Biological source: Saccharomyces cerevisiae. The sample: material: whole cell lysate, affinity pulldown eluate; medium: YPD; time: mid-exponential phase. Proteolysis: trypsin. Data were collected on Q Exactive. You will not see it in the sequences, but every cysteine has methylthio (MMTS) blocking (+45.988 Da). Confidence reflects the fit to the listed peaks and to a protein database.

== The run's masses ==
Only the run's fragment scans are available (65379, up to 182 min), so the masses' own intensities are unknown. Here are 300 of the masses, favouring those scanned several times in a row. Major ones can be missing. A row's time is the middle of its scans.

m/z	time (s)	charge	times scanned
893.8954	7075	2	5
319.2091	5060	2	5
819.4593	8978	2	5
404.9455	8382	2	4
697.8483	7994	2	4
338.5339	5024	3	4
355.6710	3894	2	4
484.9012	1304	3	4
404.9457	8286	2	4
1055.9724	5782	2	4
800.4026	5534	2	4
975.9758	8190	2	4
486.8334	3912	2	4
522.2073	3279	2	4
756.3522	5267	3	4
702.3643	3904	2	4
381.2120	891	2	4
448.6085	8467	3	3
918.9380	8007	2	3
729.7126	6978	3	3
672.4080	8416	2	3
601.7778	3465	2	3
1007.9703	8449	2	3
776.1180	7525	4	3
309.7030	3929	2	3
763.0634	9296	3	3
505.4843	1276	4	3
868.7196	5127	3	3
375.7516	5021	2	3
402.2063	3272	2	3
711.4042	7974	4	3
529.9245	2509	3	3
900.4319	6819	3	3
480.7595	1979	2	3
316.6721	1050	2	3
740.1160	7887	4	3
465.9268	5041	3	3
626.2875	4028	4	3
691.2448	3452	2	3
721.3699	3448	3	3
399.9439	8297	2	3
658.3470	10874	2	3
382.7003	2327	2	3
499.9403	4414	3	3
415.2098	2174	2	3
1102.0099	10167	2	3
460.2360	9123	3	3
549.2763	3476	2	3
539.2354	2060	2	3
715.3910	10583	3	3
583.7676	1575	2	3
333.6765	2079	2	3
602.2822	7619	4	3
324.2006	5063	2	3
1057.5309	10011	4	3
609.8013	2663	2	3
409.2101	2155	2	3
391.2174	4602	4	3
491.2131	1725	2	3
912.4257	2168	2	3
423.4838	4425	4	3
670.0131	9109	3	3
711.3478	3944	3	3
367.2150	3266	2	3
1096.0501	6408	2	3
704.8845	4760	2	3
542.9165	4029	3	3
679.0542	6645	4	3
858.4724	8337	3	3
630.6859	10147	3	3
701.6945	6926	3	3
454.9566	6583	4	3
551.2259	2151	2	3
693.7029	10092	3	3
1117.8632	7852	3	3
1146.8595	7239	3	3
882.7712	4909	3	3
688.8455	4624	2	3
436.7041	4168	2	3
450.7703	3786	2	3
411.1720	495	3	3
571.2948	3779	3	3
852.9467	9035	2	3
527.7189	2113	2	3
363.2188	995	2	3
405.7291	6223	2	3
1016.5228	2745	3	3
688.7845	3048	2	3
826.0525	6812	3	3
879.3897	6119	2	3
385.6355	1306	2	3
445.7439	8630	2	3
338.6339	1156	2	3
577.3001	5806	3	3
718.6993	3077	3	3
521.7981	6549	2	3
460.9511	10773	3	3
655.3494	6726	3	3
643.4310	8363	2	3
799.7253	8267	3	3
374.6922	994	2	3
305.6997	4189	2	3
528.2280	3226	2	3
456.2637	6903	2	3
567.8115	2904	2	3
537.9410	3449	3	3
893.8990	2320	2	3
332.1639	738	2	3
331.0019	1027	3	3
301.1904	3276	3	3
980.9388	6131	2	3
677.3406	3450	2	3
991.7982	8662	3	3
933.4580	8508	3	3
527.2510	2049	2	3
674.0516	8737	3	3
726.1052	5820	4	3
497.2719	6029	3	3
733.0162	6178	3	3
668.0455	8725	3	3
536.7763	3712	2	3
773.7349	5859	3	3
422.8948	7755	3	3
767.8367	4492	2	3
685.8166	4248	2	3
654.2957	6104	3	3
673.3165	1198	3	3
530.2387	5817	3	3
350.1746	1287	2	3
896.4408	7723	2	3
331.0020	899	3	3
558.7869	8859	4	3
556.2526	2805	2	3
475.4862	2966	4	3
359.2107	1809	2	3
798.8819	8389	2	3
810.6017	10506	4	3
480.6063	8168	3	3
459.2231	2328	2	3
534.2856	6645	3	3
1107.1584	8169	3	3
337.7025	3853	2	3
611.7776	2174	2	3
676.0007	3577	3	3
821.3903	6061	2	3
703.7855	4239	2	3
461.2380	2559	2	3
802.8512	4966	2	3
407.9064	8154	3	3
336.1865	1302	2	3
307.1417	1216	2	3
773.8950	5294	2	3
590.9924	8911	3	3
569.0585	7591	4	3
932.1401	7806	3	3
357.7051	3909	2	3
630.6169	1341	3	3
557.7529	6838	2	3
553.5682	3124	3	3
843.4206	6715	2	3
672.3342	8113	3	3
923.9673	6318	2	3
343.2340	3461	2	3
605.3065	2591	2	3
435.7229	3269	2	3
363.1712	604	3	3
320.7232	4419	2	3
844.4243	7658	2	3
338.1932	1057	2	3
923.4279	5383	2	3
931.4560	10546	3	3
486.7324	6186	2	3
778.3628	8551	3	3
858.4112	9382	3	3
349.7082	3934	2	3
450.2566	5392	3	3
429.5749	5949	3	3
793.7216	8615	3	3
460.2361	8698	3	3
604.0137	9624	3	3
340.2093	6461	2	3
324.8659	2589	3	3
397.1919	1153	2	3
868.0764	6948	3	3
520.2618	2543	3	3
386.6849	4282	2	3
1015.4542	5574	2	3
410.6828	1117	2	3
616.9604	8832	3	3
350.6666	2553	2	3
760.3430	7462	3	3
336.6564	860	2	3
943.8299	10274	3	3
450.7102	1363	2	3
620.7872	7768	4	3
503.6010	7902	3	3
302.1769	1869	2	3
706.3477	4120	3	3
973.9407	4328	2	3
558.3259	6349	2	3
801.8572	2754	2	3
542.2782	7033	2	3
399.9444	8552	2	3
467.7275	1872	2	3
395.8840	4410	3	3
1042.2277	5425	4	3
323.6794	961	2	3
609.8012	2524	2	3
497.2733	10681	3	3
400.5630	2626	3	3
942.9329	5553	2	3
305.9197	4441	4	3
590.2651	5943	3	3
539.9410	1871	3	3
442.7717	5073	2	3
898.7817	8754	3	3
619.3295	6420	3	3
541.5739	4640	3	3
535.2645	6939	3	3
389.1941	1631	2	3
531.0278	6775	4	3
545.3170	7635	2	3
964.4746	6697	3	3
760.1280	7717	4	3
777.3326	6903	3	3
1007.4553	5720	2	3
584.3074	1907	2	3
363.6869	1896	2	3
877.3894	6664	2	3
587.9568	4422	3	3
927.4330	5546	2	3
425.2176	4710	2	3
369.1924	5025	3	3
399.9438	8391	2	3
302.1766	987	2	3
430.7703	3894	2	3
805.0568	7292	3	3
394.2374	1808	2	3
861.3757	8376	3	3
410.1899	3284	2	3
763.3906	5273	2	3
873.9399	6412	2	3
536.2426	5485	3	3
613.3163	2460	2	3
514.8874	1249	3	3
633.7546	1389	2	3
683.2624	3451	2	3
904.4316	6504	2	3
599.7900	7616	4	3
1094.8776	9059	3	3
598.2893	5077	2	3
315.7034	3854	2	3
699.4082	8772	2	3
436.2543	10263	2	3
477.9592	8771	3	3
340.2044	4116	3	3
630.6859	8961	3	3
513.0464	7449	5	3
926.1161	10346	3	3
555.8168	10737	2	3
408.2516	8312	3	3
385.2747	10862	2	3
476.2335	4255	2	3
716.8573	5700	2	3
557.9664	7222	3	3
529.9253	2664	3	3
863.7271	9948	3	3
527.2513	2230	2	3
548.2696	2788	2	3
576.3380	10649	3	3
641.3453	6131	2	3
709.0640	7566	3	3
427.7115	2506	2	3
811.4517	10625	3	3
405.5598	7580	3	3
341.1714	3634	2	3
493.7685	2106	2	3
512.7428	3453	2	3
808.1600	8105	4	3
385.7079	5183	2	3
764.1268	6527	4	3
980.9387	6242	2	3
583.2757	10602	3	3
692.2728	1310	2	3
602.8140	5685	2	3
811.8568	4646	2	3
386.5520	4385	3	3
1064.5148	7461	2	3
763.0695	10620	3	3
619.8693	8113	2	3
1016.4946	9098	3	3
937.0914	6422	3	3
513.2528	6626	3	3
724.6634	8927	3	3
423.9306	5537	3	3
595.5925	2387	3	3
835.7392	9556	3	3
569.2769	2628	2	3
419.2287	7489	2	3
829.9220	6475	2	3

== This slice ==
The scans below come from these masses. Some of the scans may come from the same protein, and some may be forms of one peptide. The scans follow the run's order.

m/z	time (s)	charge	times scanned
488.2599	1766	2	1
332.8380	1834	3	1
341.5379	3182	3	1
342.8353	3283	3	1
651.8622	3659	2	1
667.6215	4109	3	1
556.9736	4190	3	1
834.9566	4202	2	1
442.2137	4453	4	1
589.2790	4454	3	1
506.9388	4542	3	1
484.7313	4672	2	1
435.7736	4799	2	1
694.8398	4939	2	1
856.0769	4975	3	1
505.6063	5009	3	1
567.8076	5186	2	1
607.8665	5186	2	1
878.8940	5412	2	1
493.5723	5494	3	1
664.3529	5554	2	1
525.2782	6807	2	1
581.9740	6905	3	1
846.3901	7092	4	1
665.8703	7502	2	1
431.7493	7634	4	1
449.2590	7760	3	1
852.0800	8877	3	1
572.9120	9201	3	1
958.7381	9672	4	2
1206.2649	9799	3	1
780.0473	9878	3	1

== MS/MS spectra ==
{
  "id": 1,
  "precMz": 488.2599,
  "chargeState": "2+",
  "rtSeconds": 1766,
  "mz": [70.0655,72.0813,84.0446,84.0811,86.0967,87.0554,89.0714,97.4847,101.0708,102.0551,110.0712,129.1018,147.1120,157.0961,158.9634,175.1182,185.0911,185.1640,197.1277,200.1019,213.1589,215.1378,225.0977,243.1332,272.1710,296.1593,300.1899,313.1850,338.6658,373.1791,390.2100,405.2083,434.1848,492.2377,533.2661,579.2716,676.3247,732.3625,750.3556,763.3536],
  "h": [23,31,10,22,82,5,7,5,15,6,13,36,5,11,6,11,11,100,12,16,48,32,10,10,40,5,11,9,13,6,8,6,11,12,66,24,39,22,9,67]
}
Putative IDs:
1. LVSPSSGSNK [0.99]
Explained peaks:
Imm-P: 70.0655
Imm-V: 72.0813
Imm-K-NH3: 84.0811
Imm-L/I: 86.0967
Imm-N: 87.0554
y1-H2O: 129.1018
y1: 147.1120
internal SP-CO: 157.0961
internal SP: 185.0911
a2: 185.1640
b2: 213.1589
b3: 300.1899
y7^2+: 338.6658
y8-H2O^2+: 373.1791
y4: 405.2083
y5: 492.2377
y6: 579.2716
y7: 676.3247
y8: 763.3536

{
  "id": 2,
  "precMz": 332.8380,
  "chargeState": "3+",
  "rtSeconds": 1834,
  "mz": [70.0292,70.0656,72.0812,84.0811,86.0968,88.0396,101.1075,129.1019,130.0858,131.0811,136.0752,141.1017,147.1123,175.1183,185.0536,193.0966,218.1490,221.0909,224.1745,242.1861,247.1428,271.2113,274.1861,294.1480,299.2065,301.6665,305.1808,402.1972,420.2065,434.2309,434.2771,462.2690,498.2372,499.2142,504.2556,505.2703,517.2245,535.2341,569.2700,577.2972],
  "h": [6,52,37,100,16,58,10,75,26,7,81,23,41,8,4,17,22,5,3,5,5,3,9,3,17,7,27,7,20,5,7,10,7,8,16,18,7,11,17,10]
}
Putative IDs:
1. KIGYDDSAK [0.99]
Explained peaks:
Imm-K-NH3: 84.0811
Imm-L/I: 86.0968
Imm-D: 88.0396
a1: 101.1075
y1-H2O: 129.1019
y1-NH3: 130.0858
Imm-Y: 136.0752
b3-H2O^2+: 141.1017
y1: 147.1123
internal GY-CO: 193.0966
y2: 218.1490
internal GY: 221.0909
b2-H2O: 224.1745
b2: 242.1861
a3: 271.2113
b3: 299.2065
y3: 305.1808
y4-H2O: 402.1972
y4: 420.2065
a4: 434.2771
b4: 462.2690
y5-H2O: 517.2245
y5: 535.2341
b5: 577.2972

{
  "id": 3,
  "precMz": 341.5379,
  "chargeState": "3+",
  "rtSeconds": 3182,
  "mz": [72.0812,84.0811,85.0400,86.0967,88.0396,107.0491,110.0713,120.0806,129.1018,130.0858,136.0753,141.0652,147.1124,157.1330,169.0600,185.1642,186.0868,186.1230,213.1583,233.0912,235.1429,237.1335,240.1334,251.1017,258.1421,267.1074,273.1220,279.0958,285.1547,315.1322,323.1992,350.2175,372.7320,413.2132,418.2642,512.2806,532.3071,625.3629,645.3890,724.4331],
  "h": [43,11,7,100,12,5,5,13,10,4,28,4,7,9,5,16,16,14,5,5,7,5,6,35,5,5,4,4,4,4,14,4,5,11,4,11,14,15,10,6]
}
Putative IDs:
1. IANVLVHEK [0.99]
Explained peaks:
Imm-V: 72.0812
Imm-K-NH3: 84.0811
Imm-L/I: 86.0967
Imm-H: 110.0713
y1-H2O: 129.1018
y1-NH3: 130.0858
y1: 147.1124
a2: 157.1330
internal VL-CO: 185.1642
internal AN: 186.0868
internal VL: 213.1583
internal VH: 237.1335
y2-H2O: 258.1421
internal HE: 267.1074
internal ANV: 285.1547
internal LVH: 350.2175
y3: 413.2132
y4: 512.2806
y5: 625.3629
y6: 724.4331

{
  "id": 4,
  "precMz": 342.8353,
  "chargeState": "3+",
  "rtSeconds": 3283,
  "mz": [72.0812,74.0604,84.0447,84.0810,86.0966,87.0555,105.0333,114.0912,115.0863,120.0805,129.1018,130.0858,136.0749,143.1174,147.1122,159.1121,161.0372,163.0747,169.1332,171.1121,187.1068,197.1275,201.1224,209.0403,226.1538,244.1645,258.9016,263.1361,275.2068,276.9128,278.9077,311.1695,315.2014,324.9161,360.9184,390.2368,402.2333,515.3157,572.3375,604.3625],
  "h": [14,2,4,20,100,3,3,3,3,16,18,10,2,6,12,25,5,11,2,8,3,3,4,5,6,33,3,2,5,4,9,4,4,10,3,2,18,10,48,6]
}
Putative IDs:
1. SVSCTLDKK [0.98]
Explained peaks:
Imm-V: 72.0812
y1^2+: 74.0604
Imm-K-NH3: 84.0810
Imm-L/I: 86.0966
y1-H2O: 129.1018
y1-NH3: 130.0858
y1: 147.1122
a2: 159.1121
b2: 187.1068
y2: 275.2068
y3: 390.2368
y5: 604.3625
Likely also present: LGISAPK/2 at m/z 343.22, with b2 171.1121, y2 244.1645, y3 315.2014, y4 402.2333, y5 515.3157, y6 572.3375

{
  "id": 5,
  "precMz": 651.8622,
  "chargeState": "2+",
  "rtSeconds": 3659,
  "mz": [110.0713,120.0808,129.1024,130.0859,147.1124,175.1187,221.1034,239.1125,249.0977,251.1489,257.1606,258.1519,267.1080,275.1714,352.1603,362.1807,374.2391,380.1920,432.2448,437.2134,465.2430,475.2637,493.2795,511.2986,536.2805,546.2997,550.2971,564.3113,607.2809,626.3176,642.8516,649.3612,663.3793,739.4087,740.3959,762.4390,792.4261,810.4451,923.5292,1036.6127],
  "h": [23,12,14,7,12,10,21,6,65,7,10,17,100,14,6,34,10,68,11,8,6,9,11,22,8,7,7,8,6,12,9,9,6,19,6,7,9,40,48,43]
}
Putative IDs:
1. EHLLAIDHVQK [0.99]
Explained peaks:
Imm-H: 110.0713
y1-H2O: 129.1024
y1-NH3: 130.0859
y1: 147.1124
a2: 239.1125
b2-H2O: 249.0977
internal HL: 251.1489
y2-H2O: 257.1606
b2: 267.1080
y2: 275.1714
internal DHV: 352.1603
b3-H2O: 362.1807
y3: 374.2391
b3: 380.1920
internal AIDH: 437.2134
b8^2+: 465.2430
b4-H2O: 475.2637
b4: 493.2795
y4: 511.2986
b5-H2O: 546.2997
b5: 564.3113
parent-H2O^2+: 642.8516
y6: 739.4087
b7: 792.4261
y7: 810.4451
y8: 923.5292
y9: 1036.6127

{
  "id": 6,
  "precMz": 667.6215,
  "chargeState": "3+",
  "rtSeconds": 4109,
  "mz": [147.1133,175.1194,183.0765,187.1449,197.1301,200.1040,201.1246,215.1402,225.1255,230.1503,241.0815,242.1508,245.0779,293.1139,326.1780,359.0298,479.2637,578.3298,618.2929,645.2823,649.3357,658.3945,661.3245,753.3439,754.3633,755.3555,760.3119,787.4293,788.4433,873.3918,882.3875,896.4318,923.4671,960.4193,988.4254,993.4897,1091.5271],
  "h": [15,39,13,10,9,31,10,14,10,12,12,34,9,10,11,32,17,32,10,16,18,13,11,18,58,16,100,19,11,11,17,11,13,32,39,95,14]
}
Putative IDs:
1. REETEDLDEEEENSFK selected as M+2 [0.90]
Explained peaks:
y1: 147.1133
b5: 645.2823
y6: 753.3439
b6: 760.3119
b7: 873.3918
y7: 882.3875
b8: 988.4254

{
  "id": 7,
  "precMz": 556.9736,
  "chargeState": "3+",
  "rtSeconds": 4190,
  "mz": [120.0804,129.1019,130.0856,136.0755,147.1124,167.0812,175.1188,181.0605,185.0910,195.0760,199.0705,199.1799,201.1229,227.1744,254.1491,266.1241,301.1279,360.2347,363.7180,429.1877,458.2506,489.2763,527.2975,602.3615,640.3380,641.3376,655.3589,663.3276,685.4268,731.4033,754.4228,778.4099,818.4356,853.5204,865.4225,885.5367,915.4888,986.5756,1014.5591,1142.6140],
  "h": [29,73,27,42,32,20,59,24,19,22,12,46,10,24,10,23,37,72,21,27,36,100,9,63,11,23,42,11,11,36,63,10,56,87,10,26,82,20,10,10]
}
Putative IDs:
1. LLYHQVPSEIEGKR [0.99]
Explained peaks:
Imm-Y: 136.0755
internal PS-H2O: 167.0812
y1: 175.1188
internal PS: 185.0910
a2: 199.1799
b2: 227.1744
internal HQ: 266.1241
internal YH: 301.1279
y3: 360.2347
internal YHQ: 429.1877
y8^2+: 458.2506
y4: 489.2763
b4: 527.2975
y5: 602.3615
y11^2+: 640.3380
b5: 655.3589
y6: 731.4033
b6: 754.4228
y13^2+: 778.4099
y7: 818.4356
y8: 915.4888
y9: 1014.5591
y10: 1142.6140

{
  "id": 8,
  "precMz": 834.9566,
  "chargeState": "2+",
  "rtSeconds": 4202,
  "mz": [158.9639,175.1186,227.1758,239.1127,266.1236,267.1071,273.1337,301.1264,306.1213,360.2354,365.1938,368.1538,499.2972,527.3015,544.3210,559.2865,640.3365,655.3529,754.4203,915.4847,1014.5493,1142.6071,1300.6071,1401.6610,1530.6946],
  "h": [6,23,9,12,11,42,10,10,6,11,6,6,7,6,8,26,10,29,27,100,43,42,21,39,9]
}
The same neutral mass as scan 7, in a different charge state and at about the same time. The peaks in common include that scan's b5, b6, y1, y3, y8, y9, y10 and y11^2+.
Putative IDs:
1. LLYHQVPSEIEGKR [0.99]
Explained peaks:
y1: 175.1186
b2: 227.1758
internal HQ: 266.1236
internal YH-CO: 273.1337
internal YH: 301.1264
y3: 360.2354
internal HQV: 365.1938
a4: 499.2972
b4: 527.3015
y11^2+: 640.3365
b5: 655.3529
b6: 754.4203
y8: 915.4847
y9: 1014.5493
y10: 1142.6071

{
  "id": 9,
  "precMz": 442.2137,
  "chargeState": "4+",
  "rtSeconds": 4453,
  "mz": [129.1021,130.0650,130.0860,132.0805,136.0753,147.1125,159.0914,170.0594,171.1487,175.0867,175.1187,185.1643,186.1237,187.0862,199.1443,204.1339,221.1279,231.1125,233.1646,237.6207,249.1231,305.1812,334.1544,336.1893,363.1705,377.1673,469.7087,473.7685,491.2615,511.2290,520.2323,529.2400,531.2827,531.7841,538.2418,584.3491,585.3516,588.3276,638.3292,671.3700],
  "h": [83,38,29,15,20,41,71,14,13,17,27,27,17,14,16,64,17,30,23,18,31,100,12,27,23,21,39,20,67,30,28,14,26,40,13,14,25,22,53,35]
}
Putative IDs:
1. EFKNDHANTAFWTGK [0.90]
Explained peaks:
y1-H2O: 129.1021
y1-NH3: 130.0860
y1: 147.1125
Imm-W: 159.0914
y2-H2O: 186.1237
y2: 204.1339
y4-NH3^2+: 237.6207
a2: 249.1231
y3: 305.1812
internal FW: 334.1544
b6-H2O^2+: 377.1673
b8-H2O^2+: 469.7087
y4: 491.2615
b9-H2O^2+: 520.2323
b9^2+: 529.2400
y5: 638.3292

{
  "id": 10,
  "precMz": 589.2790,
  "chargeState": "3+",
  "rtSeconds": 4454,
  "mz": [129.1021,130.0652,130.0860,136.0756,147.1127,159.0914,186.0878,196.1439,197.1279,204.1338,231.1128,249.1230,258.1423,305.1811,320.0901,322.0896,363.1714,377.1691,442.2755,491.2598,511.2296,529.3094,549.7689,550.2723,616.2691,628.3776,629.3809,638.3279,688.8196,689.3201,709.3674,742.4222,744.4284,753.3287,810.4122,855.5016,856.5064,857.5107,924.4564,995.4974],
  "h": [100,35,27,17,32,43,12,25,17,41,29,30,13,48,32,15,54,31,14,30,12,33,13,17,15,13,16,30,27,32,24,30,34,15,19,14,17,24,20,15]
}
Same neutral mass as scan 9, at another charge and at about the same time. The peaks in common include scan 9's y1, y2, y3, y4 and y5.
Putative IDs:
1. EFKNDHANTAFWTGK [0.99]
Explained peaks:
y1-H2O: 129.1021
y1-NH3: 130.0860
y1: 147.1127
Imm-W: 159.0914
y2: 204.1338
a2: 249.1230
y3: 305.1811
b6-H2O^2+: 377.1691
y4: 491.2598
b5-H2O: 616.2691
y5: 638.3279
y6: 709.3674
b6-H2O: 753.3287
y7: 810.4122
y8: 924.4564
y9: 995.4974

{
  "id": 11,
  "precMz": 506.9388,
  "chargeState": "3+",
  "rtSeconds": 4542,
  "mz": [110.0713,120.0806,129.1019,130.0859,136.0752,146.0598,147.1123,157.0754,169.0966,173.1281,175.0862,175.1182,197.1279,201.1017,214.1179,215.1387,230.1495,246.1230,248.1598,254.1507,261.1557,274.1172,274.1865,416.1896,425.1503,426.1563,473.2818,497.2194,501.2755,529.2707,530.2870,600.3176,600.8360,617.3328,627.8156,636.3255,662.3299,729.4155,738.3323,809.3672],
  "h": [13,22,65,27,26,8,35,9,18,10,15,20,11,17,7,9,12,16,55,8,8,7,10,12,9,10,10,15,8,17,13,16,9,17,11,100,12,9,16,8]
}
Putative IDs:
1. RDGSLAW[+3.9949]LRPDTK [0.90]
Explained peaks:
y1-H2O: 129.1019
y1-NH3: 130.0859
y1: 147.1123
y2-H2O: 230.1495
y2: 248.1598
b4: 416.1896
a5: 501.2755
b5: 529.2707
b9^2+: 530.2870
b11-NH3^2+: 627.8156
b11^2+: 636.3255

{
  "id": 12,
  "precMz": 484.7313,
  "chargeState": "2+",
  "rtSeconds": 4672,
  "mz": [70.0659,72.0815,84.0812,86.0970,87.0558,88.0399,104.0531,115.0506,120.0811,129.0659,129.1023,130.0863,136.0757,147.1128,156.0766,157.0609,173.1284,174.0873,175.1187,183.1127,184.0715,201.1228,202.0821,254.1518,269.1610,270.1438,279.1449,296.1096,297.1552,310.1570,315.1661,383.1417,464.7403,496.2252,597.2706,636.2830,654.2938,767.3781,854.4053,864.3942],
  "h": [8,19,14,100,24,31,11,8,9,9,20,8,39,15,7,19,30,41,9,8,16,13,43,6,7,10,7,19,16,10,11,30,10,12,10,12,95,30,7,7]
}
Putative IDs:
1. NSIGTLSCK [0.99]
Explained peaks:
Imm-K-NH3: 84.0812
Imm-L/I: 86.0970
a1: 87.0558
y1-H2O: 129.1023
y1-NH3: 130.0863
y1: 147.1128
internal SI-CO: 173.1284
a2: 174.0873
internal SI-H2O: 183.1127
b2-H2O: 184.0715
internal SI: 201.1228
b2: 202.0821
y2: 296.1096
b3-H2O: 297.1552
b3: 315.1661
y3: 383.1417
y4: 496.2252
y5: 597.2706
y6-H2O: 636.2830
y6: 654.2938
y7: 767.3781
y8: 854.4053

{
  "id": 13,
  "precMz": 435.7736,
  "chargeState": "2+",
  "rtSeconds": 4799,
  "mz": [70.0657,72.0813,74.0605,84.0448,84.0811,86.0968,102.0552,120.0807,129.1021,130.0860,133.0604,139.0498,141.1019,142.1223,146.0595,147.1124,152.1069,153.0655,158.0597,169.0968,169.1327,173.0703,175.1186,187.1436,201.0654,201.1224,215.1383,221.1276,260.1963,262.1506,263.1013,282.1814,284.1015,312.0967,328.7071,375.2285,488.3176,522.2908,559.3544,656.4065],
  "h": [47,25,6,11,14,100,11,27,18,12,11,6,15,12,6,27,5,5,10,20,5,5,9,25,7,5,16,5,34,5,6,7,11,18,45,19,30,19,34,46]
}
Putative IDs:
1. LTPALLSR [0.99]
Explained peaks:
Imm-P: 70.0657
Imm-T: 74.0605
Imm-L/I: 86.0968
internal PA-CO: 141.1019
internal PA: 169.0968
y1: 175.1186
a2: 187.1436
internal LS: 201.1224
b2: 215.1383
y2: 262.1506
internal PAL: 282.1814
y6^2+: 328.7071
y4: 488.3176
y5: 559.3544
y6: 656.4065

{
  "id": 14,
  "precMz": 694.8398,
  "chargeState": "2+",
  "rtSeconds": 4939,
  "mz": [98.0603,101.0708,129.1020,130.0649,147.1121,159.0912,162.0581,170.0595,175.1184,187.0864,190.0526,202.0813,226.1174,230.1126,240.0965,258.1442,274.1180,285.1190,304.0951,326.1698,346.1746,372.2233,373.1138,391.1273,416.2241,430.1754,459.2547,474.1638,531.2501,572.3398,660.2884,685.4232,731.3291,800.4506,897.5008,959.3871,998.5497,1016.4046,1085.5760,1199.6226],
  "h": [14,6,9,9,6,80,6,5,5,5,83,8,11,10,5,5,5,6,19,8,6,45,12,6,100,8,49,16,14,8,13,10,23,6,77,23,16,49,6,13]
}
Putative IDs:
1. [+42.0106]-M[+15.9949]NSTPDLISPQK [0.99]
Explained peaks:
Imm-Q: 101.0708
y1-H2O: 129.1020
y1: 147.1121
a1: 162.0581
b1: 190.0526
internal NS: 202.0813
internal PQ: 226.1174
b2-CH4SO: 240.0965
y2-NH3: 258.1442
b2: 304.0951
internal PDL: 326.1698
y3: 372.2233
b3-H2O: 373.1138
b3: 391.1273
y4: 459.2547
b4-H2O: 474.1638
y5: 572.3398
y6: 685.4232
y7: 800.4506
y8: 897.5008
y9: 998.5497
y10: 1085.5760
y11: 1199.6226

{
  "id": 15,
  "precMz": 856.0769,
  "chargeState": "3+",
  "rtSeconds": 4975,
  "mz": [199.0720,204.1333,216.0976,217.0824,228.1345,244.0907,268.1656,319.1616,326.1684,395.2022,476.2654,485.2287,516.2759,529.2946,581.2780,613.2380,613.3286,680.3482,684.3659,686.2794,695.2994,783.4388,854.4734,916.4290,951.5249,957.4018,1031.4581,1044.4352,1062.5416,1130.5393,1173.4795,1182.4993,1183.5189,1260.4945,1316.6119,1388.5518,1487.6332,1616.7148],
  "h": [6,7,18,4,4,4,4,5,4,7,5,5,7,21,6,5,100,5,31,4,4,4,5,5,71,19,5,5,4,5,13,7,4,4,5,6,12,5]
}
Putative IDs:
1. NESFHDNLSESQVQPAVAPPNTGK [0.99]
Explained peaks:
internal ES-H2O: 199.0720
y2: 204.1333
a2: 216.0976
internal ES: 217.0824
internal NL: 228.1345
b2: 244.0907
internal PAV: 268.1656
y10^2+: 476.2654
y5: 516.2759
y6: 613.3286
y7: 684.3659
b12-NH3^2+: 686.2794
y8: 783.4388
y9: 854.4734
y10: 951.5249
b8: 957.4018
b9: 1044.4352
b10: 1173.4795
b11: 1260.4945
b12: 1388.5518
b13: 1487.6332

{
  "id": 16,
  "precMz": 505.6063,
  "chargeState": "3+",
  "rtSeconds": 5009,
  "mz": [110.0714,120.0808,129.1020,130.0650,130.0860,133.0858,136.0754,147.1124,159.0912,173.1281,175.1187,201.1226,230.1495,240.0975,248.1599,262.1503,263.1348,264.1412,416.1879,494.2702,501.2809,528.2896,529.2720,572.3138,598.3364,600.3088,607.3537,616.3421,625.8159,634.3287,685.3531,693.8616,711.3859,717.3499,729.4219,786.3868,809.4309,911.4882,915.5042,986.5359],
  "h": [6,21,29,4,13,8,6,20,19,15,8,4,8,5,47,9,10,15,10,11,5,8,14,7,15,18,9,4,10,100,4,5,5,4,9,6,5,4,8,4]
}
Against scan 11, this peptide measures about 4.00 Da lighter. Shared peaks include scan 11's b4, b5, y1 and y2. Moved by the same mass, divided by the ion's charge: that scan's b9^2+ to 528.2896, b11^2+ to 634.3287.
Putative IDs:
1. RDGSLAWLRPDTK [0.99]
Explained peaks:
y1-H2O: 129.1020
y1-NH3: 130.0860
y1: 147.1124
Imm-W: 159.0912
internal SL-CO: 173.1281
internal SL: 201.1226
y2-H2O: 230.1495
y2: 248.1599
b4: 416.1879
b9^2+: 528.2896
b5: 529.2720
a6: 572.3138
b6: 600.3088
y5: 616.3421
b11-NH3^2+: 625.8159
b11^2+: 634.3287
y6: 729.4219
b7: 786.3868
y7: 915.5042
y8: 986.5359

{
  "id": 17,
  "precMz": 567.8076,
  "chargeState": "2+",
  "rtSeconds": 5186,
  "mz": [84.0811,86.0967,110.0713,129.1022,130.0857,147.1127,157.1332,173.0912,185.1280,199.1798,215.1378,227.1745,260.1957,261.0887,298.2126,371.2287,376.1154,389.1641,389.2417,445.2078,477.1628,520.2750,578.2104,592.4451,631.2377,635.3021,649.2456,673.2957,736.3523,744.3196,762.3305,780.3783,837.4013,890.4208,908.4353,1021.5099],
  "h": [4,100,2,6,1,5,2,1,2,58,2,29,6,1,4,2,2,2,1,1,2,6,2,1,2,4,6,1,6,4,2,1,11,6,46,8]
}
Putative IDs:
1. ILATTDMEIK [0.99]
Explained peaks:
Imm-K-NH3: 84.0811
Imm-L/I: 86.0967
y1-H2O: 129.1022
y1-NH3: 130.0857
y1: 147.1127
internal LA-CO: 157.1332
internal AT: 173.0912
internal LA: 185.1280
a2: 199.1798
b2: 227.1745
y2: 260.1957
internal ME: 261.0887
b3: 298.2126
y3-H2O: 371.2287
internal DME: 376.1154
internal ATTD: 389.1641
y3: 389.2417
internal TDME: 477.1628
y4: 520.2750
y5: 635.3021
y6: 736.3523
y7: 837.4013
y8-H2O: 890.4208
y8: 908.4353
y9: 1021.5099

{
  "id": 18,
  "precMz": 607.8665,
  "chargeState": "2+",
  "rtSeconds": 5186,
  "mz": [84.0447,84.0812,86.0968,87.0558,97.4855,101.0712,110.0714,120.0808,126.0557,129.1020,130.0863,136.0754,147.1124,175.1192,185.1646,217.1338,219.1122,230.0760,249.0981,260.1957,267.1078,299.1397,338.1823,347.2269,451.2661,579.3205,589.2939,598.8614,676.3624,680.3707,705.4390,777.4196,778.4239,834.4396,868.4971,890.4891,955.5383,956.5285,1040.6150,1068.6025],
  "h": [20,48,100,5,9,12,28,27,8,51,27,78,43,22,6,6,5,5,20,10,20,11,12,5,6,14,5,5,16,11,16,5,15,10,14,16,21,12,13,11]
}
Putative IDs:
1. QIRPPIYSLK [0.90]
Explained peaks:
Imm-Q-NH3: 84.0447
Imm-K-NH3: 84.0812
Imm-L/I: 86.0968
a1: 101.0712
y1-H2O: 129.1020
y1-NH3: 130.0863
Imm-Y: 136.0754
y1: 147.1124
y2: 260.1957
y3: 347.2269
parent-H2O^2+: 598.8614
b6: 705.4390
b7: 868.4971
b8: 955.5383
a9: 1040.6150
b9: 1068.6025

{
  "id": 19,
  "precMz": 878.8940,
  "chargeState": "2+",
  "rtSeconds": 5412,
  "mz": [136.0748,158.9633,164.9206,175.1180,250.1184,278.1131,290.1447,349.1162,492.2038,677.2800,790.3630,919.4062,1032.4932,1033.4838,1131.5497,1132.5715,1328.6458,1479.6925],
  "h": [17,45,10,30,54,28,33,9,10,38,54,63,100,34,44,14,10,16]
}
Putative IDs:
1. NYSNM[+15.9949]VLELNASDDR [0.99]
Explained peaks:
Imm-Y: 136.0748
y1: 175.1180
a2: 250.1184
b2: 278.1131
y2: 290.1447
internal SNM[+15.9949]: 349.1162
y4: 492.2038
y6: 677.2800
y7: 790.3630
y8: 919.4062
y9: 1032.4932
y10: 1131.5497
y12-CH4SO: 1328.6458

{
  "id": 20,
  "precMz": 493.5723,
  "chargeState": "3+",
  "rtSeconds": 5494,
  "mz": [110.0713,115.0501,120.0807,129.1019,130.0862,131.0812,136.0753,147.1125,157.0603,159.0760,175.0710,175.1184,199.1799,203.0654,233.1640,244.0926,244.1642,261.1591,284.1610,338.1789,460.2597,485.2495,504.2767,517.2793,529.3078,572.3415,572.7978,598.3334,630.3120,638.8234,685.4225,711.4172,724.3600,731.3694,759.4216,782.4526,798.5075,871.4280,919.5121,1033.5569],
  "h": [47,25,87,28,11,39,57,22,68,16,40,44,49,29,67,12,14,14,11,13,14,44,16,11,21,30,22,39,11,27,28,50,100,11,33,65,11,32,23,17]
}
Putative IDs:
1. SDN[+0.9840]QNHALIFYR [0.80]
2. SDNQ[+0.9840]NHALIFYR [0.20]
The doubt is over which residue is modified.
Explained peaks (best match):
Imm-H: 110.0713
Imm-F: 120.0807
Imm-Y: 136.0753
a2: 175.0710
y1: 175.1184
b2: 203.0654
internal IF-CO: 233.1640
internal N[+0.9840]Q: 244.0926
internal IF: 261.1591
y2: 338.1789
y7^2+: 460.2597
y3: 485.2495
y8^2+: 517.2793
y9-NH3^2+: 572.7978
y4: 598.3334
y10-NH3^2+: 630.3120
y10^2+: 638.8234
y5: 711.4172
y6: 782.4526
y7: 919.5121
y8: 1033.5569

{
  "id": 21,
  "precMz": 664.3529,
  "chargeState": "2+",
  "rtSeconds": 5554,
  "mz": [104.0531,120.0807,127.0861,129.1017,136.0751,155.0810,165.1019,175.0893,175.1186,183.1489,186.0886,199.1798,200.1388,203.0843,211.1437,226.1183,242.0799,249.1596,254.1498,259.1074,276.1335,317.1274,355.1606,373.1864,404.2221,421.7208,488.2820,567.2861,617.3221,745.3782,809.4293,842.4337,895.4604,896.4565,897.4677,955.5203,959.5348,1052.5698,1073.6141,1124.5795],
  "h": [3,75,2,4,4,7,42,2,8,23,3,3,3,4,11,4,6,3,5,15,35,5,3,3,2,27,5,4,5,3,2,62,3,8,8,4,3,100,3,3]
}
Putative IDs:
1. FQPLPQEAIER [0.99]
Explained peaks:
Imm-F: 120.0807
y1: 175.1186
internal PL-CO: 183.1489
internal PL: 211.1437
internal QP: 226.1183
b2-NH3: 259.1074
b2: 276.1335
internal PQE: 355.1606
b3: 373.1864
y7^2+: 421.7208
y4: 488.2820
y5: 617.3221
y6: 745.3782
y7: 842.4337
y8: 955.5203
y9: 1052.5698

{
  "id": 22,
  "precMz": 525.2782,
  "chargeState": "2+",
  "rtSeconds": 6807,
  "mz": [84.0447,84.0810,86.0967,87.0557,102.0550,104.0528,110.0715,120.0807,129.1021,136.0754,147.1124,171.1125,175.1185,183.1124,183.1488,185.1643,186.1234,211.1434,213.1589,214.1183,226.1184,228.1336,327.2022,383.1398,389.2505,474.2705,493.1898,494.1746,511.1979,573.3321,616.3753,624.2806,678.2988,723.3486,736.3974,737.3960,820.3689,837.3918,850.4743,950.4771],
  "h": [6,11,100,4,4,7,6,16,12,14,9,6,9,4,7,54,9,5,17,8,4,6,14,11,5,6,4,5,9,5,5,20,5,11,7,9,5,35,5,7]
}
Putative IDs:
1. VLNVLQSCK [0.99]
Explained peaks:
Imm-Q-NH3: 84.0447
Imm-K-NH3: 84.0810
Imm-L/I: 86.0967
Imm-N: 87.0557
y1-H2O: 129.1021
y1: 147.1124
a2: 185.1643
internal NV-CO: 186.1234
b2: 213.1589
internal NV: 214.1183
internal LN: 228.1336
b3: 327.2022
y3: 383.1398
y4-H2O: 493.1898
y4-NH3: 494.1746
y4: 511.1979
y5: 624.2806
y6: 723.3486
y7-NH3: 820.3689
y7: 837.3918
y8: 950.4771

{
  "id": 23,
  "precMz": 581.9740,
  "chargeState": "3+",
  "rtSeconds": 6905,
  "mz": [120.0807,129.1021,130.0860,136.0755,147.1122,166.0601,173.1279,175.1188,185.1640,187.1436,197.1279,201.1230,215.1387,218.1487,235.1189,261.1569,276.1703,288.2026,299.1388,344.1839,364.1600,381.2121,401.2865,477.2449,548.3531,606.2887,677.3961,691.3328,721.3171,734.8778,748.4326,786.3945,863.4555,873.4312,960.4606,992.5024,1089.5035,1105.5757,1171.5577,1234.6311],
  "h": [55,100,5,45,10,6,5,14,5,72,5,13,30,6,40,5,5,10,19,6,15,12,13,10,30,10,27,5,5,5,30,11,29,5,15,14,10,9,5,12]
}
Putative IDs:
1. FKPHELEN[+0.9840]AEFLLR [0.99]
Explained peaks:
Imm-F: 120.0807
y1: 175.1188
b2: 276.1703
y2: 288.2026
internal PHE: 364.1600
y3: 401.2865
internal PHEL: 477.2449
y4: 548.3531
internal PHELE: 606.2887
y5: 677.3961
internal PHELEN[+0.9840]: 721.3171
y12^2+: 734.8778
y6: 748.4326
y7: 863.4555
y8: 992.5024
y10: 1234.6311

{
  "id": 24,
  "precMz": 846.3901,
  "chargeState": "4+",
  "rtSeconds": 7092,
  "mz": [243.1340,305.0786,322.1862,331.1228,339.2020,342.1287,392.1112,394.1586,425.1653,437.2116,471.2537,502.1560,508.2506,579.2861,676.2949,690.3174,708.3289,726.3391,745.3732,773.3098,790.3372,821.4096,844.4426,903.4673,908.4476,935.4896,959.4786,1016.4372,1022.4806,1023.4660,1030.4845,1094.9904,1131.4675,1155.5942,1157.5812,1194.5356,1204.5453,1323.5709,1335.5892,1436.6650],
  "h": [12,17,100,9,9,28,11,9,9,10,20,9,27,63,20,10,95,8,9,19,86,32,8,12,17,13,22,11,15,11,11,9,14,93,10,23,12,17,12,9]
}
Putative IDs:
1. KAM[+15.9949]EEANPEDTEETLNKIEGDNSLEAADFR [0.99]
Explained peaks:
internal IE: 243.1340
y2: 322.1862
internal PED: 342.1287
y3: 437.2116
y4: 508.2506
y5: 579.2861
b6: 676.2949
y6-H2O: 690.3174
y6: 708.3289
b7-CH4SO: 726.3391
b7-NH3: 773.3098
b7: 790.3372
y7: 821.4096
y8: 908.4476
b9: 1016.4372
y9: 1022.4806
b18^2+: 1030.4845
b19^2+: 1094.9904
b10: 1131.4675
y11: 1194.5356
y12: 1323.5709
y13: 1436.6650

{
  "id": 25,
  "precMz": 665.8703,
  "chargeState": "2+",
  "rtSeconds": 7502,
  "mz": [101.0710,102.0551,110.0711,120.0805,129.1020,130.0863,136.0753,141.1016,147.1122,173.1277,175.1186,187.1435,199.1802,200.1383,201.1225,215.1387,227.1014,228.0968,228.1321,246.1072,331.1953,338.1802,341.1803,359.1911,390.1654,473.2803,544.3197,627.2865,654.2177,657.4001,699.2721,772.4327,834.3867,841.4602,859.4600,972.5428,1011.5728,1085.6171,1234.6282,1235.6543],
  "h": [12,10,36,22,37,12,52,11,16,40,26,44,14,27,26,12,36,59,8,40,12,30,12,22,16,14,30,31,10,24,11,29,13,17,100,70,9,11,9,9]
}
Putative IDs:
1. SSALLSDLAIGGAR [0.99]
Explained peaks:
internal LS-CO: 173.1277
y1: 175.1186
internal LS: 201.1225
b3-H2O: 228.0968
internal IGG: 228.1321
b3: 246.1072
a4: 331.1953
b4-H2O: 341.1803
b4: 359.1911
y5: 473.2803
y6: 544.3197
y7: 657.4001
y8: 772.4327
y9: 859.4600
y10: 972.5428
y11: 1085.6171

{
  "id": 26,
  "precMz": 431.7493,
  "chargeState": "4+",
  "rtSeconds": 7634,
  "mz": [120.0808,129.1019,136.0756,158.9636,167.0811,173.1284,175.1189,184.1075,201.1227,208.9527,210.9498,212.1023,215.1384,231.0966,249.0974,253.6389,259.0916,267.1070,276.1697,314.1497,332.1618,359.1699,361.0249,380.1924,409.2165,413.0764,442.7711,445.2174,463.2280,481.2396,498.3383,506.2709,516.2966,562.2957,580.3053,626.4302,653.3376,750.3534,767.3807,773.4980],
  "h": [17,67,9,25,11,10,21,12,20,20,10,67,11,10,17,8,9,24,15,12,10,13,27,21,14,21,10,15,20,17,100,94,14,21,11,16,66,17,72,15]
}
Putative IDs:
1. EHITVLEEFKPIIR [0.99]
Explained peaks:
Imm-F: 120.0808
y1: 175.1189
b2-H2O: 249.0974
b2: 267.1070
b3: 380.1924
y7-H2O^2+: 442.7711
b4-H2O: 463.2280
b4: 481.2396
y4: 498.3383
y8^2+: 516.2966
b5-H2O: 562.2957
b5: 580.3053
y5: 626.4302
b11-H2O^2+: 653.3376
y6: 773.4980

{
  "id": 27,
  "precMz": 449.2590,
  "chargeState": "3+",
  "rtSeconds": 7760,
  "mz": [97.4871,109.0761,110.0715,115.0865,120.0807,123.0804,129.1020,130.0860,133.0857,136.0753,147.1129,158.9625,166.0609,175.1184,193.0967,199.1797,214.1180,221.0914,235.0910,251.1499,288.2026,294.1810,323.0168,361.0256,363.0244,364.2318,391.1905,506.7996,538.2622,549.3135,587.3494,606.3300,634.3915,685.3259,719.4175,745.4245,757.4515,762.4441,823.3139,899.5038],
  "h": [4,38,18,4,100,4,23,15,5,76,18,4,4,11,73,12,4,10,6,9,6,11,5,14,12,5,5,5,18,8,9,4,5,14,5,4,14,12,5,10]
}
Putative IDs:
1. GYILHQLNLFK [0.99]
Explained peaks:
Imm-H: 110.0715
Imm-F: 120.0807
y1-H2O: 129.1020
y1-NH3: 130.0860
Imm-Y: 136.0753
y1: 147.1129
a2: 193.0967
b2: 221.0914
internal LH: 251.1499
y2: 294.1810
internal ILH: 364.2318
y8^2+: 506.7996
y5: 634.3915
y6-NH3: 745.4245
y6: 762.4441
y7: 899.5038

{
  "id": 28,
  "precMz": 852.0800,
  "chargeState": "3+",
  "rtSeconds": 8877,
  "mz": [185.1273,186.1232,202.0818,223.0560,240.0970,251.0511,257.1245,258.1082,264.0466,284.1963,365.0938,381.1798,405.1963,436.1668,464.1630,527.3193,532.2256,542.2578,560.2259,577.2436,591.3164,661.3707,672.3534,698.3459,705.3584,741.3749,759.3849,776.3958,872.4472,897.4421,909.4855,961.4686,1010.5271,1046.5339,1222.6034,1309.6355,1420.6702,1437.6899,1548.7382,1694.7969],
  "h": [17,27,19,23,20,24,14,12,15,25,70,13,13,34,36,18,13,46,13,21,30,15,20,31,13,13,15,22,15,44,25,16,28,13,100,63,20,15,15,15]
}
Putative IDs:
1. TCNVLVAIEQQSPDIAQGVHEEK [0.99]
Explained peaks:
internal AI: 185.1273
a2: 223.0560
internal EQ-H2O: 240.0970
b2: 251.0511
internal QQ: 257.1245
internal EQ: 258.1082
internal CN: 264.0466
internal LVA: 284.1963
b3: 365.0938
y3: 405.1963
a4: 436.1668
b4: 464.1630
y4: 542.2578
b5-NH3: 560.2259
b5: 577.2436
y6: 698.3459
y8: 897.4421
y9: 1010.5271
y11: 1222.6034
y12: 1309.6355
y13-NH3: 1420.6702
y13: 1437.6899
y14-NH3: 1548.7382
y15: 1694.7969

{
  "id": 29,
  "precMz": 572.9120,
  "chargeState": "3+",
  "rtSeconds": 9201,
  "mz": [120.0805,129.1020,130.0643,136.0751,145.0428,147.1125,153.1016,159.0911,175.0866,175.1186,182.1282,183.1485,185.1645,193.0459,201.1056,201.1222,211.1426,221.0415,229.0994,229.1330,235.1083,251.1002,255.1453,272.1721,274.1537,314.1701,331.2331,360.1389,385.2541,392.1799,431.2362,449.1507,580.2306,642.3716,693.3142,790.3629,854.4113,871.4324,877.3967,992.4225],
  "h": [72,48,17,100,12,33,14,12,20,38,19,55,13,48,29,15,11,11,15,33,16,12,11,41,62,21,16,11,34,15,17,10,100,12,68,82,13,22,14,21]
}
Putative IDs:
1. CALDYLDSPLCQQR [0.99]
Explained peaks:
Imm-Y: 136.0751
y1: 175.1186
internal PL-CO: 183.1485
a2: 193.0459
internal PL: 211.1426
b2: 221.0415
internal PLC: 360.1389
internal LDY: 392.1799
y3: 431.2362
b4: 449.1507
y4: 580.2306
y5: 693.3142
y6: 790.3629
y7: 877.3967
y8: 992.4225

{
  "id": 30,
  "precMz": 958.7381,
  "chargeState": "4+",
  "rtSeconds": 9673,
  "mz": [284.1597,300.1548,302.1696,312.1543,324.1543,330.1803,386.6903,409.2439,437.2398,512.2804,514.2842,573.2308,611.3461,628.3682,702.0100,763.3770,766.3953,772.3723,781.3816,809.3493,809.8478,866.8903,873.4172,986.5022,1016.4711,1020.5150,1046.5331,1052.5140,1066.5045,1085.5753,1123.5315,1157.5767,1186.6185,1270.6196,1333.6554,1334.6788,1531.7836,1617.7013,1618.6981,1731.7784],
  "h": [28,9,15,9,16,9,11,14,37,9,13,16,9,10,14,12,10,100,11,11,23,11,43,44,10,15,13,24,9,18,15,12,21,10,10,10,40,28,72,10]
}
Putative IDs:
1. ISFFAQSLSTPIPEPLPVDNM[+15.9949]PTFTVLTPHYAER [0.90]
Explained peaks:
internal LST-H2O: 284.1597
internal LST: 302.1696
internal PVD: 312.1543
internal PEP: 324.1543
b3-H2O: 330.1803
y6^2+: 386.6903
internal TPIP: 409.2439
internal PIPE: 437.2398
internal PVDNM[+15.9949]: 573.2308
y18^3+: 702.0100
b7-H2O: 763.3770
y13^2+: 766.3953
y6: 772.3723
b7: 781.3816
y7: 873.4172
y8: 986.5022
y18-CH4SO^2+: 1020.5150
y18^2+: 1052.5140
y9: 1085.5753
y20^2+: 1157.5767
y10: 1186.6185
y22^2+: 1270.6196
y13: 1531.7836

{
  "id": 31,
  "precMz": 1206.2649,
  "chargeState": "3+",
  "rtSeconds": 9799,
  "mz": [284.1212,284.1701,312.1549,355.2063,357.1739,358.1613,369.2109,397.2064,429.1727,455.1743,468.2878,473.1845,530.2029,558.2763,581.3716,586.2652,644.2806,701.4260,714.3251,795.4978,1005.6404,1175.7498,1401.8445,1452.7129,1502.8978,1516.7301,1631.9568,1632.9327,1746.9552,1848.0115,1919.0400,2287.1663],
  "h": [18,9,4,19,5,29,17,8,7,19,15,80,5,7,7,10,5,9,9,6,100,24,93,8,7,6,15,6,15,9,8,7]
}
Putative IDs:
1. DLEDIGAGDQGIM[+15.9949]FGYATDETPEGLPLTILLAHK [0.99]
Explained peaks:
internal PEG: 284.1212
y2: 284.1701
y3: 355.2063
internal DIGA: 357.1739
b3: 358.1613
internal PEGL: 397.2064
b4-H2O: 455.1743
y4: 468.2878
b4: 473.1845
a5: 558.2763
y5: 581.3716
b5: 586.2652
y13^2+: 701.4260
b7: 714.3251
y7: 795.4978
y9: 1005.6404
y11: 1175.7498
y13: 1401.8445
y14: 1502.8978
y15: 1631.9568
y16: 1746.9552
y17: 1848.0115
y18: 1919.0400

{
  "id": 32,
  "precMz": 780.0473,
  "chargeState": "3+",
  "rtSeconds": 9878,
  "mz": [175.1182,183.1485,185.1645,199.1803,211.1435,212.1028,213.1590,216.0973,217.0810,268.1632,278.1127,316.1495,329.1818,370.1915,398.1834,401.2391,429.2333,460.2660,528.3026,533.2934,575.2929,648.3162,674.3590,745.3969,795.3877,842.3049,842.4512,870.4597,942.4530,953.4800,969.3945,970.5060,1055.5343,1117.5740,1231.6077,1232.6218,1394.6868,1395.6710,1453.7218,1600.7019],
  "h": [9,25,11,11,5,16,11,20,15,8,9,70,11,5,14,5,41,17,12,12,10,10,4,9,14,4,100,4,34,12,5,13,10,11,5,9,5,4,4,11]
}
Putative IDs:
1. TDVLVPIGCYNFQPAVDWVR [0.99]
Explained peaks:
y1: 175.1182
internal PI-CO: 183.1485
internal VL-CO: 185.1645
internal PI: 211.1435
internal VL: 213.1590
b2: 217.0810
internal PIG: 268.1632
internal YN: 278.1127
b3: 316.1495
a4: 401.2391
b4: 429.2333
y3: 460.2660
b5: 528.3026
y4: 575.2929
y5: 674.3590
y6: 745.3969
y7: 842.4512
y8-NH3: 953.4800
y8: 970.5060
y9: 1117.5740
y10: 1231.6077
y11: 1394.6868
y13: 1600.7019

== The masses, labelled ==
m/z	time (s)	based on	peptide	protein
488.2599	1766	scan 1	LVSPSSGSNK	COG6
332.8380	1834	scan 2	KIGYDDSAK	SAM1 (or a close relative)
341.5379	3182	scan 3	IANVLVHEK	RFC3
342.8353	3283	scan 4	SVSCTLDKK	ELF1
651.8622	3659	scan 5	EHLLAIDHVQK	FKS1 (or a close relative)
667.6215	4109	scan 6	REETEDLDEEEENSFK selected as M+2	CBF2
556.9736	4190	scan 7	LLYHQVPSEIEGKR	FKS1 (or a close relative)
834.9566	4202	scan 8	LLYHQVPSEIEGKR	FKS1 (or a close relative)
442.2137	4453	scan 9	EFKNDHANTAFWTGK	FKS1 (or a close relative)
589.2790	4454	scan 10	EFKNDHANTAFWTGK	FKS1 (or a close relative)
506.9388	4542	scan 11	RDGSLAW[+3.9949]LRPDTK	SAM1
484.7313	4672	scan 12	NSIGTLSCK	ELF1
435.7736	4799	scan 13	LTPALLSR	RFC3
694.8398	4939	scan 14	[+42.0106]-M[+15.9949]NSTPDLISPQK	HXT1 (or a close relative)
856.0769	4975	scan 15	NESFHDNLSESQVQPAVAPPNTGK	HXT1
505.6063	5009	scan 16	RDGSLAWLRPDTK	SAM1
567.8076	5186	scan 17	ILATTDMEIK	FKS1 (or a close relative)
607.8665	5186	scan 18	QIRPPIYSLK	FKS1 (or a close relative)
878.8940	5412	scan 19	NYSNM[+15.9949]VLELNASDDR	RFC3
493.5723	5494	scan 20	SDN[+0.9840]QNHALIFYR (site uncertain)	FKS1 (or a close relative)
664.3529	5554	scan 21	FQPLPQEAIER	RFC3
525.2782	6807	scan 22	VLNVLQSCK	RFC3
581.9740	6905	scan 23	FKPHELEN[+0.9840]AEFLLR	FKS1 (or a close relative)
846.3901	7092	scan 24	KAM[+15.9949]EEANPEDTEETLNKIEGDNSLEAADFR	FKS1
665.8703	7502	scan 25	SSALLSDLAIGGAR	FKS1
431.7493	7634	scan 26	EHITVLEEFKPIIR	COG6
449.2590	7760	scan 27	GYILHQLNLFK	CBF2
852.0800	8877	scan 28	TCNVLVAIEQQSPDIAQGVHEEK	SAM1
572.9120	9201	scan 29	CALDYLDSPLCQQR	FKS1
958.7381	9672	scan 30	ISFFAQSLSTPIPEPLPVDNM[+15.9949]PTFTVLTPHYAER	FKS1 (or a close relative)
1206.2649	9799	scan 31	DLEDIGAGDQGIM[+15.9949]FGYATDETPEGLPLTILLAHK	SAM1
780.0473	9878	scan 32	TDVLVPIGCYNFQPAVDWVR	FKS1

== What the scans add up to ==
- Scans 1 and 26: 2 peptides of Conserved oligomeric Golgi complex subunit 6 (COG6, P53959). These scans cover residues 126-135 and 210-223 of its 839 residues.
- Scans 2, 11, 16, 28 and 31: 4 peptides of S-adenosylmethionine synthase 1 (SAM1, P10659). These scans cover residues 76-84, 90-146 and 156-168 of its 382 residues. 1 of the peptides could also come from a close relative.
- Scans 3, 13, 19, 21 and 22: 5 peptides of Replication factor C subunit 3 (RFC3, P38629). These scans cover residues 74-88, 153-160, 166-176, 178-186 and 208-216 of its 340 residues.
- Scans 4 and 12: 2 peptides of Transcription elongation factor 1 (ELF1, P36053). These scans cover residues 33-50 of its 145 residues.
- Scans 5, 7, 8, 9, 10, 17, 18, 20, 23, 24, 25, 29, 30 and 32: 12 peptides of 1,3-beta-glucan synthase component FKS1 (FKS1, P38631). These scans cover residues 259-288, 331-344, 734-743, 764-788, 819-852, 1010-1023, 1083-1094, 1337-1356, 1410-1423, 1698-1712 and 1779-1788 of its 1876 residues. 8 of the peptides could also come from a close relative.
- Scans 6 and 27: 2 peptides of Centromere DNA-binding protein complex CBF3 subunit A (CBF2, P32504). These scans cover residues 103-118 and 615-625 of its 956 residues.
- Scans 14 and 15: 2 peptides of Low-affinity glucose transporter HXT1 (HXT1, P32465). These scans cover residues 1-12 and 36-59 of its 570 residues. 1 of the peptides could also come from a close relative.